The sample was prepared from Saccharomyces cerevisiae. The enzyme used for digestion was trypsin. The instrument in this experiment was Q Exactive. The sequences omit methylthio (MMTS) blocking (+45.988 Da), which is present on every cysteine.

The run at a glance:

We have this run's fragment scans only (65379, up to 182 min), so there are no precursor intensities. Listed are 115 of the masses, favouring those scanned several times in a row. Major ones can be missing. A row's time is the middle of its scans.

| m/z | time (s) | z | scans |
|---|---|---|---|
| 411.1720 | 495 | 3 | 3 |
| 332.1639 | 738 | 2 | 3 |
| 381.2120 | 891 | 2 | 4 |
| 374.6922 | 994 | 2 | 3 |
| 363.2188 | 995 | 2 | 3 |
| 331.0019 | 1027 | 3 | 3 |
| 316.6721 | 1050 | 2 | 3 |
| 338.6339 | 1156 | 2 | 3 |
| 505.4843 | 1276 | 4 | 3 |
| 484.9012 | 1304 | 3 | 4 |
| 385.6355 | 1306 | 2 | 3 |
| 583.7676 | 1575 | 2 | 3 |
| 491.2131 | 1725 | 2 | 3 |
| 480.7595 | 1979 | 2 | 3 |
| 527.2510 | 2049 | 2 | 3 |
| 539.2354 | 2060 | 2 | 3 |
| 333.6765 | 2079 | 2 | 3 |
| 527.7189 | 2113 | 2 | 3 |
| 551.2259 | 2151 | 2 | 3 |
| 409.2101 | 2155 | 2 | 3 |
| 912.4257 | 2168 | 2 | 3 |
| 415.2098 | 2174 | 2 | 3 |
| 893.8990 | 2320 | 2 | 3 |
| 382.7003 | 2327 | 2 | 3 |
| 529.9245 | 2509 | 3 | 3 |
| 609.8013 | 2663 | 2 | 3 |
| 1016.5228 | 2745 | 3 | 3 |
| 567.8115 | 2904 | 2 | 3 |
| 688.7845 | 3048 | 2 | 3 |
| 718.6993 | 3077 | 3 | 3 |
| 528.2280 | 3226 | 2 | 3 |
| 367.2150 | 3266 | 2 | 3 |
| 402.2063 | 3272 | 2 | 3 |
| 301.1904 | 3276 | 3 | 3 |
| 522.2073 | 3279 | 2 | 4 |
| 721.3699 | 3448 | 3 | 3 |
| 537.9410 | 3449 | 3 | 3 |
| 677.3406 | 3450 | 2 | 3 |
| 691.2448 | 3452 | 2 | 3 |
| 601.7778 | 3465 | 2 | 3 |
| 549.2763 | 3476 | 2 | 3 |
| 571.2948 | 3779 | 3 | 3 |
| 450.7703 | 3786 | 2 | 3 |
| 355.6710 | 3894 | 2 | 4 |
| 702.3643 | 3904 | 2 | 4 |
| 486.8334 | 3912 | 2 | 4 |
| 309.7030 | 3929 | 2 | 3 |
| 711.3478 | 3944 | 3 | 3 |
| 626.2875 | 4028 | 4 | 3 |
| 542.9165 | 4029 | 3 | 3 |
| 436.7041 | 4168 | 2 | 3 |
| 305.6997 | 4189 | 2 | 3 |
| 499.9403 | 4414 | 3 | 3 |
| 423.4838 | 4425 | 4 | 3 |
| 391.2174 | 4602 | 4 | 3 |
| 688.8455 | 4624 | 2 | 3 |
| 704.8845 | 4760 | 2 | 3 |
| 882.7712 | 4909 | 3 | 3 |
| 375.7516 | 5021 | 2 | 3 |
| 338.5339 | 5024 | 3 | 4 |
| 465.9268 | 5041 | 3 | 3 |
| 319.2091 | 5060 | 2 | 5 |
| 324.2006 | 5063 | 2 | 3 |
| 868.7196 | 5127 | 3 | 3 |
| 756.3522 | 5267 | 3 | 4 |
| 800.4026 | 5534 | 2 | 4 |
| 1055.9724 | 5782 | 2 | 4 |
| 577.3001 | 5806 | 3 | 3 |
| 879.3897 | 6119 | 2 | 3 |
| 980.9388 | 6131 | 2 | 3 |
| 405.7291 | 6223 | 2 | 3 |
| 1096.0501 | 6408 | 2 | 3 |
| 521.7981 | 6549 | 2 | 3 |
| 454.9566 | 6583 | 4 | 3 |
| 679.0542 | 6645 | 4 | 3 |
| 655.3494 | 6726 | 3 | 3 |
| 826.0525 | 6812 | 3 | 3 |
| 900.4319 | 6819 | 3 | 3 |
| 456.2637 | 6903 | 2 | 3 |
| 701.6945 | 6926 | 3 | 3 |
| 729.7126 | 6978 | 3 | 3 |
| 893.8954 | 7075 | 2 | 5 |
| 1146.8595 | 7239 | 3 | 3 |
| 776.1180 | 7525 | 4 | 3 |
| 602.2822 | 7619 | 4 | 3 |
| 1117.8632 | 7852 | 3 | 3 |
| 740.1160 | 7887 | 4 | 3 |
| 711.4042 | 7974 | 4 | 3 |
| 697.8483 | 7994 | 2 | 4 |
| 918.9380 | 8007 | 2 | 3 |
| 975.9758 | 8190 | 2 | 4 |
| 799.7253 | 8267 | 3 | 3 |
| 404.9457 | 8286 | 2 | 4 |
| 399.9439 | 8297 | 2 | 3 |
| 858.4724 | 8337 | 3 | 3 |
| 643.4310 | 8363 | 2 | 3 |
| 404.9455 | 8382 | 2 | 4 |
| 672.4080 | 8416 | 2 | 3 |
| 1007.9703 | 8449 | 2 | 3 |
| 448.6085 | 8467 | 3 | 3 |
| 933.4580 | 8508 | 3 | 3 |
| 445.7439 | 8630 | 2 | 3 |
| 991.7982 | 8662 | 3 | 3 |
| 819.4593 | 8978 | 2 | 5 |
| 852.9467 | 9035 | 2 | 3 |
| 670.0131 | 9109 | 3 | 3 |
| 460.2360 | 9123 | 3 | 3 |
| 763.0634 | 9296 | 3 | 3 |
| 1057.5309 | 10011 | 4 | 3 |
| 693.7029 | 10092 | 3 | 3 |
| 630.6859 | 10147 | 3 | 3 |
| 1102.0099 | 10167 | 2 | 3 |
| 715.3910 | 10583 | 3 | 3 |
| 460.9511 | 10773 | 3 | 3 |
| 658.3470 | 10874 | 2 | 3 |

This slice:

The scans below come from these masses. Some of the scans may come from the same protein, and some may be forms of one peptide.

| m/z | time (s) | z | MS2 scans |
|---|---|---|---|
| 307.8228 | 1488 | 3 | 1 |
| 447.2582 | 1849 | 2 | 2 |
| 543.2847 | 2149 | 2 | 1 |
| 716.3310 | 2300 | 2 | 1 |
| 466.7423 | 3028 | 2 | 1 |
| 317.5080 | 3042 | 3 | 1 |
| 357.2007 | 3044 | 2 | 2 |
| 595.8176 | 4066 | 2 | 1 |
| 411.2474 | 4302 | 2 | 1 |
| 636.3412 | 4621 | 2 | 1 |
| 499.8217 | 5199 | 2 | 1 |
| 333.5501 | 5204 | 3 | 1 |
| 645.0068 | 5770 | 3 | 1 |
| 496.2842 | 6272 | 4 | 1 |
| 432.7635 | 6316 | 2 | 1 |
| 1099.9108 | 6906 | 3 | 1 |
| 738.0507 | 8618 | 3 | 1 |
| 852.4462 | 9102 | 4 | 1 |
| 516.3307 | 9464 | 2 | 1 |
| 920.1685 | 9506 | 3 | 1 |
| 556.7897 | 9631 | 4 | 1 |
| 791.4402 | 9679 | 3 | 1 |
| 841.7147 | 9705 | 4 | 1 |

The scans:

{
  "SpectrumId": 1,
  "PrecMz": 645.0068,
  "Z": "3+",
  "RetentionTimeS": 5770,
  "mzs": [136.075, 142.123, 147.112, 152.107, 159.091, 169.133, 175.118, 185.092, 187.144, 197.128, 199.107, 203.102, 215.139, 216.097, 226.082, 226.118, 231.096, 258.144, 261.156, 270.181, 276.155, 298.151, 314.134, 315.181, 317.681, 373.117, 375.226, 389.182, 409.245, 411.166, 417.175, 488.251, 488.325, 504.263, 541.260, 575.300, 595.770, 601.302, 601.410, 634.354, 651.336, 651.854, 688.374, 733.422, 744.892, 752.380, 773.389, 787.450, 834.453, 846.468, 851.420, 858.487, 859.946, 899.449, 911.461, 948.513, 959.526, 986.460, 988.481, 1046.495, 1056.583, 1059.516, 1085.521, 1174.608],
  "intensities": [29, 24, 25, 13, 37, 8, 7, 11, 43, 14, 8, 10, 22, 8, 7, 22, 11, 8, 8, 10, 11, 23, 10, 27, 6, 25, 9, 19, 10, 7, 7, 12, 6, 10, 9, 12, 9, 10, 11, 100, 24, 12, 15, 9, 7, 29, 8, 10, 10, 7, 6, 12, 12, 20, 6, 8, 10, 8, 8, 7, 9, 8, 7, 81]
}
Leading candidate: LTTEWKPESQVPQYVK
P(correct): 99%
Peaks accounted for: 136.075 is imm(Y) | 147.112 is y1 | 159.091 is imm(W) | 185.092 is int TT-18 | 187.144 is a2 | 197.128 is b2-18 | 203.102 is int TT | 215.139 is b2 | 216.097 is int SQ | 226.118 is int PQ | 231.096 is int TE | 314.134 is int PES | 315.181 is int WK | 317.681 is y5^2 | 389.182 is int PQY | 409.245 is y3 | 417.175 is int TEW | 488.251 is int VPQY | 541.260 is int PESQV | 634.354 is y5 | 651.854 is y11^2 | 733.422 is y6 | 744.892 is y12^2 | 851.420 is y14-17^2 | 859.946 is y14^2 | 948.513 is y8 | 1174.608 is y10

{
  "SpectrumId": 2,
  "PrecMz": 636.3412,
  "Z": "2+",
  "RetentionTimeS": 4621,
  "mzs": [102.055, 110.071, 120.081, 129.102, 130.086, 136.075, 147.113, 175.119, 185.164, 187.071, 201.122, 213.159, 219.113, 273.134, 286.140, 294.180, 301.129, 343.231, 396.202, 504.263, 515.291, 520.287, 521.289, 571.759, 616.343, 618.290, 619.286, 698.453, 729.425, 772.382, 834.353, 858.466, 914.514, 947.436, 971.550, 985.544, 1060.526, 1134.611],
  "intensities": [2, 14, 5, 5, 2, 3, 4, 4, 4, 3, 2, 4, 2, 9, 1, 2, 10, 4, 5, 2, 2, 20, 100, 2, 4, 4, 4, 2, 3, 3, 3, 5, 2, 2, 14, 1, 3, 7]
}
Leading candidate: HYLEITGPVSR
P(correct): 99%
Peaks accounted for: 102.055 is imm(E) | 110.071 is imm(H) | 136.075 is imm(Y) | 175.119 is y1 | 273.134 is a2 | 301.129 is b2 | 396.202 is b3-18 | 515.291 is y5 | 616.343 is y6 | 729.425 is y7 | 858.466 is y8 | 971.550 is y9 | 1134.611 is y10

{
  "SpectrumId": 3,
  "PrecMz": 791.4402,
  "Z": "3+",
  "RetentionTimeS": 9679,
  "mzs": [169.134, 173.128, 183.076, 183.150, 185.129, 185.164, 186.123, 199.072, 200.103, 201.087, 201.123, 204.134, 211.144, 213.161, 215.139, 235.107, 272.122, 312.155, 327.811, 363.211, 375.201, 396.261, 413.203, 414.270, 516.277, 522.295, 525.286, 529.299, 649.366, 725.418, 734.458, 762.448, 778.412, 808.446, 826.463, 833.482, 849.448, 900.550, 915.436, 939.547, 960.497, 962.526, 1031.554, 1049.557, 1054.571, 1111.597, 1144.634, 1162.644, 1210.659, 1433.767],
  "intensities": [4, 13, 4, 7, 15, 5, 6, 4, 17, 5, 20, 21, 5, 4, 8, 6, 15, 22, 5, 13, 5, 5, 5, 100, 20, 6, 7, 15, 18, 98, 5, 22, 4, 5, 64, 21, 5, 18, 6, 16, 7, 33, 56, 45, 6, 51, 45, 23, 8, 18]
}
Leading candidate: IALVHDIAESLVGDITPVDPIGK
P(correct): 99%
Peaks accounted for: 173.128 is int SL-28 | 183.076 is int AE-18 | 183.150 is int PI-28 | 185.129 is b2 | 185.164 is int LV-28 | 186.123 is y2-18 | 201.087 is int AE | 201.123 is int SL | 204.134 is y2 | 211.144 is int PI | 213.161 is int LV | 215.139 is int IT | 272.122 is int VGD | 312.155 is int PVD | 363.211 is y7^2 | 396.261 is y4-18 | 413.203 is int TPVD | 414.270 is y4 | 516.277 is b10-18^2 | 525.286 is b10^2 | 529.299 is y5 | 649.366 is b6 | 725.418 is y7 | 734.458 is a7 | 762.448 is b7 | 808.446 is y8-18 | 826.463 is y8 | 833.482 is b8 | 939.547 is y9 | 962.526 is b9 | 1031.554 is b10-18 | 1049.557 is b10 | 1054.571 is y10 | 1111.597 is y11 | 1144.634 is b11-18 | 1162.644 is b11 | 1210.659 is y12 | 1433.767 is b14

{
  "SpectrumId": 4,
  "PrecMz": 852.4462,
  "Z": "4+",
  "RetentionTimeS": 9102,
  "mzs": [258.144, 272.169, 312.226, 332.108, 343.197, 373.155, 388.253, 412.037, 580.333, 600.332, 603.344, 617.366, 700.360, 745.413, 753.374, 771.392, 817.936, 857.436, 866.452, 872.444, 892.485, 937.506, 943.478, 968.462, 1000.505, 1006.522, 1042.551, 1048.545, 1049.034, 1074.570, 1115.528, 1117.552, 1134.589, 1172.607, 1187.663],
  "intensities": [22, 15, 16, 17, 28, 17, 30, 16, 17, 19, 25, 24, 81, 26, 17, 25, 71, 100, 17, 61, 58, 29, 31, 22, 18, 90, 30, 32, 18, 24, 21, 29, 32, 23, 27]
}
Leading candidate: KVDEKPYTLIVDSPISDEELQNFQTQLQK via the M+1 peak
P(correct): 90%
Peaks accounted for: 258.144 is y2-17 | 332.108 is int SDE | 343.197 is b3 | 388.253 is y3 | 600.332 is b5 | 617.366 is y5 | 745.413 is y6 | 753.374 is y12^2 | 892.485 is y7 | 943.478 is b8-18 | 1006.522 is y8 | 1074.570 is b9 | 1117.552 is y9-17 | 1134.589 is y9 | 1187.663 is b10

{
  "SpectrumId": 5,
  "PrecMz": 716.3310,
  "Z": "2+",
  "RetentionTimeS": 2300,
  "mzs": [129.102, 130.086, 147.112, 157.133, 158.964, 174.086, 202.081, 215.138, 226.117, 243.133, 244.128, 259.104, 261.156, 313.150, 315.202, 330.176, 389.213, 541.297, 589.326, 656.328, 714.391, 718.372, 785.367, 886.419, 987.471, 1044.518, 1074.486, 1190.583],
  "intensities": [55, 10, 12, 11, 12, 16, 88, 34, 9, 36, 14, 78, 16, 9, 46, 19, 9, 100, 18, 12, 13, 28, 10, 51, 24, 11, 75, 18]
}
Leading candidate: NSGVSTTEDPEPAK
P(correct): 99%
Peaks accounted for: 129.102 is y1-18 | 130.086 is y1-17 | 147.112 is y1 | 174.086 is a2 | 202.081 is b2 | 226.117 is int SGV-18 | 244.128 is int SGV | 259.104 is b3 | 315.202 is y3 | 541.297 is y5 | 656.328 is y6 | 785.367 is y7 | 886.419 is y8 | 987.471 is y9 | 1074.486 is y10

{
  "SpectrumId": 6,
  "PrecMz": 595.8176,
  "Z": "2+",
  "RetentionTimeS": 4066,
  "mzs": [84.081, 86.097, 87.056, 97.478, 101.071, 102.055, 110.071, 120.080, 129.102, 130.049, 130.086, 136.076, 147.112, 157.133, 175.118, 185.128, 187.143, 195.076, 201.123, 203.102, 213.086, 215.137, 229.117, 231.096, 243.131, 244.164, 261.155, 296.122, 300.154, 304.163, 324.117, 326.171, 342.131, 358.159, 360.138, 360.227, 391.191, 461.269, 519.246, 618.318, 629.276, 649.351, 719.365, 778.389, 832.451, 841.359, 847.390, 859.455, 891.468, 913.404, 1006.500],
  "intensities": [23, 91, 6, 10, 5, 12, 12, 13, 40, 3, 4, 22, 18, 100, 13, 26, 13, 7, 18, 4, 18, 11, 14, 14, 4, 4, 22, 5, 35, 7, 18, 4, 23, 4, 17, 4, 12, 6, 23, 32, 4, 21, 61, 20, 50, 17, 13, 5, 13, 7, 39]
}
Leading candidate: AIDLESTTVNK
P(correct): 99%
Peaks accounted for: 84.081 is imm(K-17) | 86.097 is imm(L/I) | 87.056 is imm(N) | 102.055 is imm(E) | 129.102 is y1-18 | 130.086 is y1-17 | 147.112 is y1 | 157.133 is a2 | 185.128 is b2 | 201.123 is int TV | 203.102 is int TT | 215.137 is int LE-28 | 229.117 is int ID | 243.131 is int LE | 261.155 is y2 | 300.154 is b3 | 358.159 is int DLE | 360.227 is y3 | 461.269 is y4 | 649.351 is y6 | 778.389 is y7 | 891.468 is y8 | 1006.500 is y9

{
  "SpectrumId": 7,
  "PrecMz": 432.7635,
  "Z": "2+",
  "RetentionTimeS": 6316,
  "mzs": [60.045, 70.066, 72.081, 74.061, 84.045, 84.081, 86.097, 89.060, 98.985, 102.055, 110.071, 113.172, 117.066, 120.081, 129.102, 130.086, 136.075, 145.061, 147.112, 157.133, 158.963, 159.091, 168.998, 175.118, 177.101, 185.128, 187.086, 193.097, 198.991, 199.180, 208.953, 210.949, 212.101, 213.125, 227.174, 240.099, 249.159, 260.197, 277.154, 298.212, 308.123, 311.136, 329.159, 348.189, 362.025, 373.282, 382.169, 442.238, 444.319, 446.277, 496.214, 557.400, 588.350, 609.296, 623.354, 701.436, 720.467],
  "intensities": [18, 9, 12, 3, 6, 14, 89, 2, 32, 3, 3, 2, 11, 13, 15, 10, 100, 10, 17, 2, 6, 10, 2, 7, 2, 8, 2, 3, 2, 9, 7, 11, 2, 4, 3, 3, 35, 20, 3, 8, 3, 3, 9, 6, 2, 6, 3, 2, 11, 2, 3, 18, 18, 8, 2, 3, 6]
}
Leading candidate: SGYLAILK
P(correct): 99%
Peaks accounted for: 60.045 is a1 | 84.081 is imm(K-17) | 86.097 is imm(L/I) | 117.066 is a2 | 129.102 is y1-18 | 130.086 is y1-17 | 136.075 is imm(Y) | 145.061 is b2 | 147.112 is y1 | 157.133 is int LA-28 | 185.128 is int LA | 199.180 is int IL-28 | 227.174 is int IL | 249.159 is int YL-28 | 260.197 is y2 | 277.154 is int YL | 298.212 is int LAI | 308.123 is b3 | 348.189 is int YLA | 373.282 is y3 | 444.319 is y4 | 557.400 is y5 | 720.467 is y6

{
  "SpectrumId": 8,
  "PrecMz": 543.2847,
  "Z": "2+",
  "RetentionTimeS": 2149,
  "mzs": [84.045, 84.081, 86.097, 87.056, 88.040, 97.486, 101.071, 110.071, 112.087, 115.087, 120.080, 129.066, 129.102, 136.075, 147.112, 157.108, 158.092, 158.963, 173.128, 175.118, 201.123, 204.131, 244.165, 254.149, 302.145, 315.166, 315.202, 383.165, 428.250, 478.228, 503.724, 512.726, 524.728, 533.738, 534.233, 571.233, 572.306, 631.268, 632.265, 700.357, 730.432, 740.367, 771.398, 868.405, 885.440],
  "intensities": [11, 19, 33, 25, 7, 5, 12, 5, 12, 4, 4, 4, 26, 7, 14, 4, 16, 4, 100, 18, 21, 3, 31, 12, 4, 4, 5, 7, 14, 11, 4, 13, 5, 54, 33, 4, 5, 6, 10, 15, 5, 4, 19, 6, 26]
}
Leading candidate: SLNAQEQAPK
P(correct): 99%
Peaks accounted for: 84.045 is imm(E-18) | 84.081 is imm(K-17) | 86.097 is imm(L/I) | 87.056 is imm(N) | 101.071 is imm(Q) | 129.102 is y1-18 | 147.112 is y1 | 173.128 is a2 | 201.123 is b2 | 244.165 is y2 | 315.166 is b3 | 315.202 is y3 | 572.306 is y5 | 700.357 is y6 | 771.398 is y7 | 885.440 is y8

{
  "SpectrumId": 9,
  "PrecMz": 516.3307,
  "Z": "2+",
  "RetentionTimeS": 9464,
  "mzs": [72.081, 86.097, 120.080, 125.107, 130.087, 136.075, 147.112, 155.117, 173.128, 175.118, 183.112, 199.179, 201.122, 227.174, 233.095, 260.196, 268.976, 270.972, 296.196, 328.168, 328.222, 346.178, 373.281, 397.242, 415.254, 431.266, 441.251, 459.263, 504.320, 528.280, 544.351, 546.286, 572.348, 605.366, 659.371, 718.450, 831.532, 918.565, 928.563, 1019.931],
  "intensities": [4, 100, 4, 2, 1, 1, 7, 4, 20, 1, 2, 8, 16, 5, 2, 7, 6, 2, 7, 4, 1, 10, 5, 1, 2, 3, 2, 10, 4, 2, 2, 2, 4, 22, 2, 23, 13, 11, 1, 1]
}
Leading candidate: LSIITMLIK
P(correct): 99%
Peaks accounted for: 86.097 is imm(L/I) | 130.087 is y1-17 | 147.112 is y1 | 173.128 is a2 | 183.112 is b2-18 | 199.179 is int II-28 | 201.122 is b2 | 227.174 is int II | 233.095 is int TM | 260.196 is y2 | 296.196 is b3-18 | 328.168 is int ITM-18 | 328.222 is int IIT | 346.178 is int ITM | 373.281 is y3 | 415.254 is int SIIT | 459.263 is int IITM | 504.320 is y4 | 605.366 is y5 | 659.371 is b6 | 718.450 is y6 | 831.532 is y7 | 918.565 is y8

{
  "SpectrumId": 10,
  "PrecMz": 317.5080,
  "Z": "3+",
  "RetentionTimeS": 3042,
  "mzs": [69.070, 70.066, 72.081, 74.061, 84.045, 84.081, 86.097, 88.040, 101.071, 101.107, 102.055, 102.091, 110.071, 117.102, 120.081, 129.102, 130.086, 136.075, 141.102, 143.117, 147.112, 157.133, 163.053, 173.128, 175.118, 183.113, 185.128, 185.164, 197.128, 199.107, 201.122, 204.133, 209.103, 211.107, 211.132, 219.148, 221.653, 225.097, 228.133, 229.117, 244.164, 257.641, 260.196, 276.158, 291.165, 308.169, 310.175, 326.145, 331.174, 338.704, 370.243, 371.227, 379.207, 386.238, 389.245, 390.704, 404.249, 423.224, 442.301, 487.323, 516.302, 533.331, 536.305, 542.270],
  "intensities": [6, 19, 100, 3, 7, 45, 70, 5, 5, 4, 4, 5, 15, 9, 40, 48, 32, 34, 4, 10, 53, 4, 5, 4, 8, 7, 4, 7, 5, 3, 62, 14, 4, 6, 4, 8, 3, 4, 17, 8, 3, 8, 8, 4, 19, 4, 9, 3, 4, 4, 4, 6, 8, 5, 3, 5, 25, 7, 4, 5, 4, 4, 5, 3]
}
Leading candidate: GIHAYVYK
P(correct): 99%
Peaks accounted for: 72.081 is imm(V) | 74.061 is y1^2 | 84.081 is imm(K-17) | 86.097 is imm(L/I) | 101.107 is imm(K) | 110.071 is imm(H) | 129.102 is y1-18 | 130.086 is y1-17 | 136.075 is imm(Y) | 143.117 is a2 | 147.112 is y1 | 209.103 is int HA | 308.169 is b3 | 310.175 is y2 | 379.207 is b4 | 390.704 is y6^2 | 542.270 is b5

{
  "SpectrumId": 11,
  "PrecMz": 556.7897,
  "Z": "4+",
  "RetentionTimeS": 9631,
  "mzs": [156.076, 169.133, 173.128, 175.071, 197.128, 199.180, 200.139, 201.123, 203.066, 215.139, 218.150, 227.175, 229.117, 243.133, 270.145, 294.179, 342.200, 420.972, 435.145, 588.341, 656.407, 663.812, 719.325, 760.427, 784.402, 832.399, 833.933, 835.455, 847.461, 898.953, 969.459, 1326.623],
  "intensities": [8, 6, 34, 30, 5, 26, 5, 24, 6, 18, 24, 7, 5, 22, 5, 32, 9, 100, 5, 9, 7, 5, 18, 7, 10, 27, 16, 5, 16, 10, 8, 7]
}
Leading candidate: DSILEVLKDELHLDEQEAK
P(correct): 90%
Peaks accounted for: 175.071 is a2 | 200.139 is y2-18 | 201.123 is y2-17 | 203.066 is b2 | 218.150 is y2 | 342.200 is int LEV | 663.812 is y11^2 | 719.325 is y6 | 784.402 is y13^2 | 832.399 is y7 | 833.933 is y14^2 | 969.459 is y8 | 1326.623 is y11

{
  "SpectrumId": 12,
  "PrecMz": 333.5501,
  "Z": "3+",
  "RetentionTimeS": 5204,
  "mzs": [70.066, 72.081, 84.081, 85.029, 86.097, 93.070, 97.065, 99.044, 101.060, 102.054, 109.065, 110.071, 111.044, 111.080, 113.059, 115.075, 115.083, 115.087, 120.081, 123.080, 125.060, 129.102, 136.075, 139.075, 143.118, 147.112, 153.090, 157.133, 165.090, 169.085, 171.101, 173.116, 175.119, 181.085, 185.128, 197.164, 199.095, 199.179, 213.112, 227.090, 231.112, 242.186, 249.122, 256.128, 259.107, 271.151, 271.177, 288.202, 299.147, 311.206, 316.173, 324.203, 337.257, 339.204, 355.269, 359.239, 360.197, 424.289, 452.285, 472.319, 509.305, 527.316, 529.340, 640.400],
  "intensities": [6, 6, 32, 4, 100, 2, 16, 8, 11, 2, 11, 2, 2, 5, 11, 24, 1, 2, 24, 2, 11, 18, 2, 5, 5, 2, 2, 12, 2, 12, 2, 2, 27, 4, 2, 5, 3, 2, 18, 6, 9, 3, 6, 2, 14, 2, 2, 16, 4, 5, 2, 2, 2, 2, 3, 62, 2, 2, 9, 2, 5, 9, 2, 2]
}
Leading candidate: KILNEIIR
P(correct): 85%
Peaks accounted for: 84.081 is imm(K-17) | 86.097 is imm(L/I) | 102.054 is imm(E) | 175.119 is y1 | 242.186 is b2 | 271.177 is y2-17 | 288.202 is y2 | 337.257 is b3-18 | 355.269 is b3 | 452.285 is b4-17

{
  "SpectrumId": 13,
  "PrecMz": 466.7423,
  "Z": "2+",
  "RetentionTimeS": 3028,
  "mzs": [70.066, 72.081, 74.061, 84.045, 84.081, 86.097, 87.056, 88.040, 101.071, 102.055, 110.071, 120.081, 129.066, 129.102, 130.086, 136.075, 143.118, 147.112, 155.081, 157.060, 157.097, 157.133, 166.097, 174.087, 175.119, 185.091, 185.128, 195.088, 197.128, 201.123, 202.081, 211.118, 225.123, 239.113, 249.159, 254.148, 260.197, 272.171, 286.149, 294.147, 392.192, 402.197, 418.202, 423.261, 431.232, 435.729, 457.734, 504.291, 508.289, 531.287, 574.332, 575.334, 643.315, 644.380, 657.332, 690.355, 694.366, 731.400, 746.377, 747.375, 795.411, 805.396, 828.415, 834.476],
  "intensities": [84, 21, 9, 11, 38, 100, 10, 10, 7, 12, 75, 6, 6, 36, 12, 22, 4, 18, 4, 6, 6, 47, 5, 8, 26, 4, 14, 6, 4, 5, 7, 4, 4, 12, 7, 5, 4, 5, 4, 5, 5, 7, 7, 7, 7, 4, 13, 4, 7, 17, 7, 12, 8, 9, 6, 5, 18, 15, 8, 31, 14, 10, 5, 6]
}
Leading candidate: NSSLLNER
P(correct): 99%
Peaks accounted for: 84.045 is imm(E-18) | 86.097 is imm(L/I) | 87.056 is a1 | 102.055 is imm(E) | 174.087 is a2 | 175.119 is y1 | 202.081 is b2 | 286.149 is y2-18 | 402.197 is b4 | 418.202 is y3 | 457.734 is precursor-18^2 | 531.287 is y4 | 731.400 is y6

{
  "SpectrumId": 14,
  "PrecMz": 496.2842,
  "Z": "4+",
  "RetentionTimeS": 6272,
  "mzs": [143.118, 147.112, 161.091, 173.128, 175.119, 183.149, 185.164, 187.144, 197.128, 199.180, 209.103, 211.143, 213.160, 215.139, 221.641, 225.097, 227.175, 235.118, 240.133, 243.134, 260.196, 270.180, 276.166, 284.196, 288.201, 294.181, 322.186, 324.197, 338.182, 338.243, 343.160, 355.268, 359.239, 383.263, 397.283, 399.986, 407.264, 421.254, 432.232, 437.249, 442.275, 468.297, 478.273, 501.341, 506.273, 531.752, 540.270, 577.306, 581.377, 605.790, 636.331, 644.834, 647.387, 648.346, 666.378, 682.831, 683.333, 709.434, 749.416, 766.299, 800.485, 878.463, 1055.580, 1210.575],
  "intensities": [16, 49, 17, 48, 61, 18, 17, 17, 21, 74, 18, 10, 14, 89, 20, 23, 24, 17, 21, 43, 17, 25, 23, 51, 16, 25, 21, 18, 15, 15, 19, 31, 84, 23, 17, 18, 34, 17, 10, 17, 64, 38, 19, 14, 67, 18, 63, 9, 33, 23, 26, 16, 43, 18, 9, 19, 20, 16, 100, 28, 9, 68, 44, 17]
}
Leading candidate: ILSHLIGHEGSGSLLAHLK
P(correct): 90%
Peaks accounted for: 147.112 is y1 | 199.180 is a2 | 227.175 is b2 | 260.196 is y2 | 468.297 is y4 | 581.377 is y5 | 644.834 is b13^2

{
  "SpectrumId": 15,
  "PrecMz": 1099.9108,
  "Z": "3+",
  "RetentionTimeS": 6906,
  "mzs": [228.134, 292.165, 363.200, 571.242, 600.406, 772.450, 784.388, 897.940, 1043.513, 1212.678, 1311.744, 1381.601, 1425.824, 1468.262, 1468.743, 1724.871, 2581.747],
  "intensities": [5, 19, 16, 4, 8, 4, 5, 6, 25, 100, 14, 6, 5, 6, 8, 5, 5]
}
Leading candidate: unknown

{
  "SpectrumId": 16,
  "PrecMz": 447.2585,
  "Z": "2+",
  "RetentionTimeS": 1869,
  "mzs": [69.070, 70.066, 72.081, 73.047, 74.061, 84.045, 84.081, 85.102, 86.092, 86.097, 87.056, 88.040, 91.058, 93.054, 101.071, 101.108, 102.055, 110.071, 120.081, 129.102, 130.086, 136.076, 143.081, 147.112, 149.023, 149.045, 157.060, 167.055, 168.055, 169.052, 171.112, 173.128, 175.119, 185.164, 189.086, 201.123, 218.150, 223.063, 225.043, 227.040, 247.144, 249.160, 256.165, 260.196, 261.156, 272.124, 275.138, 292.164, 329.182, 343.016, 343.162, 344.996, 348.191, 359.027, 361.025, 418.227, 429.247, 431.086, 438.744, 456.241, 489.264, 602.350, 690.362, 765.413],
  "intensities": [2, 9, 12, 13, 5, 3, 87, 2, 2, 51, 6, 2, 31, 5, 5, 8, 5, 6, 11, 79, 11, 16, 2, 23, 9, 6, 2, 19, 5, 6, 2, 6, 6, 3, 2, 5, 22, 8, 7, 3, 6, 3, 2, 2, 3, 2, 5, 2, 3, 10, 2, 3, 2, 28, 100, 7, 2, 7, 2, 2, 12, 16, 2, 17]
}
Leading candidate: KYLAAEAK
P(correct): 99%
Peaks accounted for: 84.045 is imm(E-18) | 84.081 is imm(K-17) | 86.097 is imm(L/I) | 101.108 is a1 | 102.055 is imm(E) | 129.102 is y1-18 | 130.086 is y1-17 | 136.076 is imm(Y) | 147.112 is y1 | 201.123 is y2-17 | 218.150 is y2 | 256.165 is int LAA | 272.124 is int AAE | 275.138 is b2-17 | 292.164 is b2 | 329.182 is y3-18 | 343.162 is int AAEA | 348.191 is int YLA | 418.227 is y4 | 438.744 is precursor-17^2 | 489.264 is y5 | 602.350 is y6 | 765.413 is y7

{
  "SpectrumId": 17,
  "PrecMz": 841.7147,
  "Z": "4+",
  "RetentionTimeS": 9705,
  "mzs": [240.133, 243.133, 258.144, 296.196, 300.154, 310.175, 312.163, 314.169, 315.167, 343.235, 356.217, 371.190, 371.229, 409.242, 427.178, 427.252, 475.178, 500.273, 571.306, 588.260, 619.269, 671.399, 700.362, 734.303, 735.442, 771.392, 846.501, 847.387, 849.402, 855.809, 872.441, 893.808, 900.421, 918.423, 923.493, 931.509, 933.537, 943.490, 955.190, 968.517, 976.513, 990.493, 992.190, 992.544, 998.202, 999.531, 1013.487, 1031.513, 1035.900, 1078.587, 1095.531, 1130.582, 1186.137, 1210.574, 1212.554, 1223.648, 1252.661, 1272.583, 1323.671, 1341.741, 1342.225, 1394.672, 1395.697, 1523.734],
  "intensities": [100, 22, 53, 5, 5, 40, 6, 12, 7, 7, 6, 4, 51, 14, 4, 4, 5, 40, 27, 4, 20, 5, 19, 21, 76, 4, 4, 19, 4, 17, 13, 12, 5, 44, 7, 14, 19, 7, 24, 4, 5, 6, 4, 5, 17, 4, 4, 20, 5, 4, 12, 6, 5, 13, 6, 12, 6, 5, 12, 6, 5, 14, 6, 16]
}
Leading candidate: none found

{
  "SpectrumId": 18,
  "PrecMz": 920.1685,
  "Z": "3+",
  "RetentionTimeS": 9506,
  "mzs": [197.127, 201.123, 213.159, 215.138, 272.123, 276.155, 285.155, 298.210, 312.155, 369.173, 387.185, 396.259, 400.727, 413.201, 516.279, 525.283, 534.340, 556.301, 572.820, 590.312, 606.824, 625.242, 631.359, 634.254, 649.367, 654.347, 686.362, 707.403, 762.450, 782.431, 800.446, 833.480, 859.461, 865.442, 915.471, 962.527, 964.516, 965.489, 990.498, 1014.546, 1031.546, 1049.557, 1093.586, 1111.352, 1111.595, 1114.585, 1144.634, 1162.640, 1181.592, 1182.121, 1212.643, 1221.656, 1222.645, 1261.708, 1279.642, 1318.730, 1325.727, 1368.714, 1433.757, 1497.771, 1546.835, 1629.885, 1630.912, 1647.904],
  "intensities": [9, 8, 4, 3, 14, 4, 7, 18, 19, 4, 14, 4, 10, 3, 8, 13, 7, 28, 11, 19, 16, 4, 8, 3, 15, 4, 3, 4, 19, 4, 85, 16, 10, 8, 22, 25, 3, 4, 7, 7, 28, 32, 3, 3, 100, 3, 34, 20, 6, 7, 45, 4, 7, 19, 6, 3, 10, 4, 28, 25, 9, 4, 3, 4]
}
Compared with scan 3, the neutral mass is about 386.18 Da heavier. The peaks in common include that scan's b6, b7, b8, b9, b10, b10^2, b11 and b14. Shifted by that mass, divided by the ion's charge: scan 3's y2 to 590.312 (y5 here), y4 to 800.446 (y7 here), y5 to 915.471 (y8 here), y7 to 1111.595 (y10 here), y7^2 to 556.301 (y10^2 here).
Leading candidate: IALVHDIAESLVGDITPVDPIGKEEK
P(correct): 99%
Peaks accounted for: 197.127 is int PV | 201.123 is int SL | 213.159 is int LV | 215.138 is int IT | 272.123 is int VGD | 276.155 is y2 | 298.210 is b3 | 312.155 is int PVD | 387.185 is y3-18 | 396.259 is int PIGK | 400.727 is y7^2 | 413.201 is int TPVD | 516.279 is b10-18^2 | 525.283 is b10^2 | 534.340 is b5 | 556.301 is y10^2 | 572.820 is b11-18^2 | 590.312 is y5 | 606.824 is y11^2 | 631.359 is b12^2 | 649.367 is b6 | 654.347 is int PIGKEE | 686.362 is y6-17 | 762.450 is b7 | 782.431 is y7-18 | 800.446 is y7 | 833.480 is b8 | 915.471 is y8 | 962.527 is b9 | 990.498 is y19-17^2 | 1014.546 is y9 | 1031.546 is b10-18 | 1049.557 is b10 | 1093.586 is y10-18 | 1111.595 is y10 | 1144.634 is b11-18 | 1162.640 is b11 | 1212.643 is y11 | 1261.708 is b12 | 1318.730 is b13 | 1325.727 is y12 | 1433.757 is b14 | 1497.771 is y14 | 1546.835 is b15 | 1629.885 is b16-18 | 1647.904 is b16

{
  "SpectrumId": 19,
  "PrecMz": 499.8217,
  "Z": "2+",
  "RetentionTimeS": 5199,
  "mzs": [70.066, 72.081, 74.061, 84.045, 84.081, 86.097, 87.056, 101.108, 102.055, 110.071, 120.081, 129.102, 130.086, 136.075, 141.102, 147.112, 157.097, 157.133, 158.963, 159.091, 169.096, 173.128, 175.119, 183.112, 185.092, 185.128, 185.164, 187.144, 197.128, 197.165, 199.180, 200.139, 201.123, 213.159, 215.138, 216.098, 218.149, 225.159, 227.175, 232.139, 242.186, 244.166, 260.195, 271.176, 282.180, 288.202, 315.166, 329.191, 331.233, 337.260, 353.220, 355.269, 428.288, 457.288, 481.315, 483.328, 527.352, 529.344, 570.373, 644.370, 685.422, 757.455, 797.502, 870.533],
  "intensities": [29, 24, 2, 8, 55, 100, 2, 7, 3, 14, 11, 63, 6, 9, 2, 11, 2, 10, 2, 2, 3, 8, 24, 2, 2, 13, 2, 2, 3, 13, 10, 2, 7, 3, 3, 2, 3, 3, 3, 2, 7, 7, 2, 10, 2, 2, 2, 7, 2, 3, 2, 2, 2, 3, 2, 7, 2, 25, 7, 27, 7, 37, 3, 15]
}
The same neutral mass as scan 12, in a different charge state and at about the same time. Shared peaks include scan 12's b2, b3, y1 and y2.
Leading candidate: KILNEIIR
P(correct): 99%
Peaks accounted for: 84.045 is imm(E-18) | 84.081 is imm(K-17) | 86.097 is imm(L/I) | 87.056 is imm(N) | 101.108 is a1 | 102.055 is imm(E) | 175.119 is y1 | 225.159 is b2-17 | 242.186 is b2 | 271.176 is y2-17 | 288.202 is y2 | 337.260 is b3-18 | 355.269 is b3 | 644.370 is y5 | 757.455 is y6 | 870.533 is y7

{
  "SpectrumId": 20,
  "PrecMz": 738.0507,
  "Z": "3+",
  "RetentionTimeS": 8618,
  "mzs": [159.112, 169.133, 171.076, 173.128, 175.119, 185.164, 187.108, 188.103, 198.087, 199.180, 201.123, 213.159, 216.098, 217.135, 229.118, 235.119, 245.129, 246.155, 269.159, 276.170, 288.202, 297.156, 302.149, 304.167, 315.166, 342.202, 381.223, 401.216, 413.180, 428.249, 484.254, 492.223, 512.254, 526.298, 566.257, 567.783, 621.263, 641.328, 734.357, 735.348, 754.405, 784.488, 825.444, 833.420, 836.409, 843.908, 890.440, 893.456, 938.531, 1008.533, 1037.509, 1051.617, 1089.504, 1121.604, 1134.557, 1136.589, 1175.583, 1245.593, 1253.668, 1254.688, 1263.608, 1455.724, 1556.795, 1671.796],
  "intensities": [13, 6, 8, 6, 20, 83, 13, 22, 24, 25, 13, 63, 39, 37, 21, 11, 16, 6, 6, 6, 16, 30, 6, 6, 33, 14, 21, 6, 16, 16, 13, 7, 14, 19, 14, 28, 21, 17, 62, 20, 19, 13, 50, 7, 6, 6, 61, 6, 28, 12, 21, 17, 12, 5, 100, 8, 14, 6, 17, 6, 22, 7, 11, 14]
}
Leading candidate: NTVLIDTSDSDLIALDHELK
P(correct): 99%
Peaks accounted for: 188.103 is a2 | 198.087 is b2-18 | 216.098 is b2 | 297.156 is b3-18 | 315.166 is b3 | 342.202 is int LID | 428.249 is b4 | 526.298 is y4 | 641.328 is y5 | 754.405 is y6 | 825.444 is y7 | 836.409 is y15^2 | 938.531 is y8 | 1051.617 is y9 | 1253.668 is y11 | 1455.724 is y13 | 1556.795 is y14 | 1671.796 is y15

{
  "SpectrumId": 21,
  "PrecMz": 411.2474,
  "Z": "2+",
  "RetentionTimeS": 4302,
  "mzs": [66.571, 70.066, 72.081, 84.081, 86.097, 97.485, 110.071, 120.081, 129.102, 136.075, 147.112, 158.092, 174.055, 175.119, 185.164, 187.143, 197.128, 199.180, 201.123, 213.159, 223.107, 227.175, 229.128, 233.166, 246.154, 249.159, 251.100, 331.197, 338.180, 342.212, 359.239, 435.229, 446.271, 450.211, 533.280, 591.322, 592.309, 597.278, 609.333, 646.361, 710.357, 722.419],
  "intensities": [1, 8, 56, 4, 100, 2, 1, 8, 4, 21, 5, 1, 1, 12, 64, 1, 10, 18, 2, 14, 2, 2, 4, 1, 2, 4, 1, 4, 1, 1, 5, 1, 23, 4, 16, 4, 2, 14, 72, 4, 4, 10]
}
Leading candidate: VLYSLAR
P(correct): 99%
Peaks accounted for: 72.081 is imm(V) | 86.097 is imm(L/I) | 136.075 is imm(Y) | 158.092 is y1-17 | 175.119 is y1 | 185.164 is a2 | 201.123 is int SL | 213.159 is b2 | 223.107 is int YS-28 | 229.128 is y2-17 | 246.154 is y2 | 251.100 is int YS | 342.212 is y3-17 | 359.239 is y3 | 446.271 is y4 | 591.322 is y5-18 | 592.309 is y5-17 | 609.333 is y5 | 722.419 is y6

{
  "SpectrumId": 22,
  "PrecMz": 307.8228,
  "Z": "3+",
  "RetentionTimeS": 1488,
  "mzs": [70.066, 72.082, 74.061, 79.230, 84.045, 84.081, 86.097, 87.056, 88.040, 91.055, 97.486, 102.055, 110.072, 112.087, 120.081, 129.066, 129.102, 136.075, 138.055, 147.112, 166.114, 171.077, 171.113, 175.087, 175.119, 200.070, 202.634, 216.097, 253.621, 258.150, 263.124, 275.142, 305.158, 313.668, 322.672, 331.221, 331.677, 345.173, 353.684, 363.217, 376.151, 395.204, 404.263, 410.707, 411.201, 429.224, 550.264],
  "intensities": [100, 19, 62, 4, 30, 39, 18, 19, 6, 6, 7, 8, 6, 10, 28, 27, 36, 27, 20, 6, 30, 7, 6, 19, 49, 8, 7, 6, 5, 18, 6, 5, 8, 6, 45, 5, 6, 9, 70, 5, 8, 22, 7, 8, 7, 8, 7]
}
Leading candidate: TNPYDRR
P(correct): 98%
Peaks accounted for: 70.066 is imm(P) | 74.061 is a1 | 87.056 is imm(N) | 88.040 is imm(D) | 112.087 is imm(R-17) | 136.075 is imm(Y) | 166.114 is y2^2 | 175.119 is y1 | 216.097 is b2 | 305.158 is y4^2 | 331.221 is y2 | 345.173 is y5-17^2 | 353.684 is y5^2 | 376.151 is int PYD | 410.707 is y6^2 | 429.224 is y3-17

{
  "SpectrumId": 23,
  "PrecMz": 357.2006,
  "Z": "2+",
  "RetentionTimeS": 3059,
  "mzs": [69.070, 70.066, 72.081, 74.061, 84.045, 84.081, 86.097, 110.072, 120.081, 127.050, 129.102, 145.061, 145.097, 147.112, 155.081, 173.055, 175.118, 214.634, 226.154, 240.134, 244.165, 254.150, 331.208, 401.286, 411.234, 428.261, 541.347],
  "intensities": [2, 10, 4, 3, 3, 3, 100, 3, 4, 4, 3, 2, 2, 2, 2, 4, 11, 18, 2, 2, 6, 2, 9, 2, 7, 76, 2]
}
Leading candidate: GDIPGVR
P(correct): 98%
Peaks accounted for: 70.066 is imm(P) | 72.081 is imm(V) | 86.097 is imm(L/I) | 145.061 is a2 | 155.081 is int PG | 173.055 is b2 | 175.118 is y1 | 214.634 is y4^2 | 254.150 is int PGV | 331.208 is y3 | 411.234 is y4-17 | 428.261 is y4 | 541.347 is y5

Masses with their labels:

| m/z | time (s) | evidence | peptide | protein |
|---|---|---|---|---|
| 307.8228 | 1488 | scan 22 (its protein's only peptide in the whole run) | TNPYDRR | CDC21 (rests on one peptide) |
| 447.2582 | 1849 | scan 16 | KYLAAEAK | SCP160 |
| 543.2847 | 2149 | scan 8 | SLNAQEQAPK | INP52 |
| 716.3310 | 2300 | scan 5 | NSGVSTTEDPEPAK | INP52 |
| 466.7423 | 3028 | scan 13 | NSSLLNER | PSK1 |
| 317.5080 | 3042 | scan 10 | GIHAYVYK | TSL1 |
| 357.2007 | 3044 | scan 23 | GDIPGVR | RPS23A |
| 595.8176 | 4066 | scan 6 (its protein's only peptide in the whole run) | AIDLESTTVNK | PRP6 (rests on one peptide) |
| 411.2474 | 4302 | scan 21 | VLYSLAR | LYP1 |
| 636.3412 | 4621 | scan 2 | HYLEITGPVSR | NCP1 |
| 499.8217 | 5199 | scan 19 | KILNEIIR | SCP160 |
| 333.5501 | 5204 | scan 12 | KILNEIIR | SCP160 |
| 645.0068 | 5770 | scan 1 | LTTEWKPESQVPQYVK | YBR242W |
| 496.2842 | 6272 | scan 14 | ILSHLIGHEGSGSLLAHLK | STE23 |
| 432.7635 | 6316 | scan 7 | SGYLAILK | TEX1 |
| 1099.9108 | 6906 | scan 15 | unlabelled | - |
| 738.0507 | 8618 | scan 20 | NTVLIDTSDSDLIALDHELK | GEM1 |
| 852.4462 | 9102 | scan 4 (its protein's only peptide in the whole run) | KVDEKPYTLIVDSPISDEELQNFQTQLQK via the M+1 peak | FCP1 (rests on one peptide) |
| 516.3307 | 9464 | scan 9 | LSIITMLIK | YBR242W |
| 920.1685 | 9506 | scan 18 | IALVHDIAESLVGDITPVDPIGKEEK | YBR242W |
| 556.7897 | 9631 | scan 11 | DSILEVLKDELHLDEQEAK | NCP1 |
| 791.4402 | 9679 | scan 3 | IALVHDIAESLVGDITPVDPIGK | YBR242W |
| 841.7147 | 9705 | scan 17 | unlabelled | - |

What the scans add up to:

- Scans 1, 3, 9 and 18: 4 peptides of 5'-deoxynucleotidase YBR242W (YBR242W, P38331). These scans cover residues 22-37, 84-92 and 104-129 of its 238 residues.
- Scans 2 and 11: 2 peptides of NADPH--cytochrome P450 reductase (NCP1, P16603). These scans cover residues 201-219 and 358-368 of its 691 residues.
- Scans 5 and 8: 2 peptides of Polyphosphatidylinositol phosphatase INP52 (INP52, P50942). These scans cover residues 152-161 and 1094-1107 of its 1183 residues.
- Scans 12, 16 and 19: 2 peptides of Protein SCP160 (SCP160, P06105). These scans cover residues 700-707 and 1000-1007 of its 1222 residues.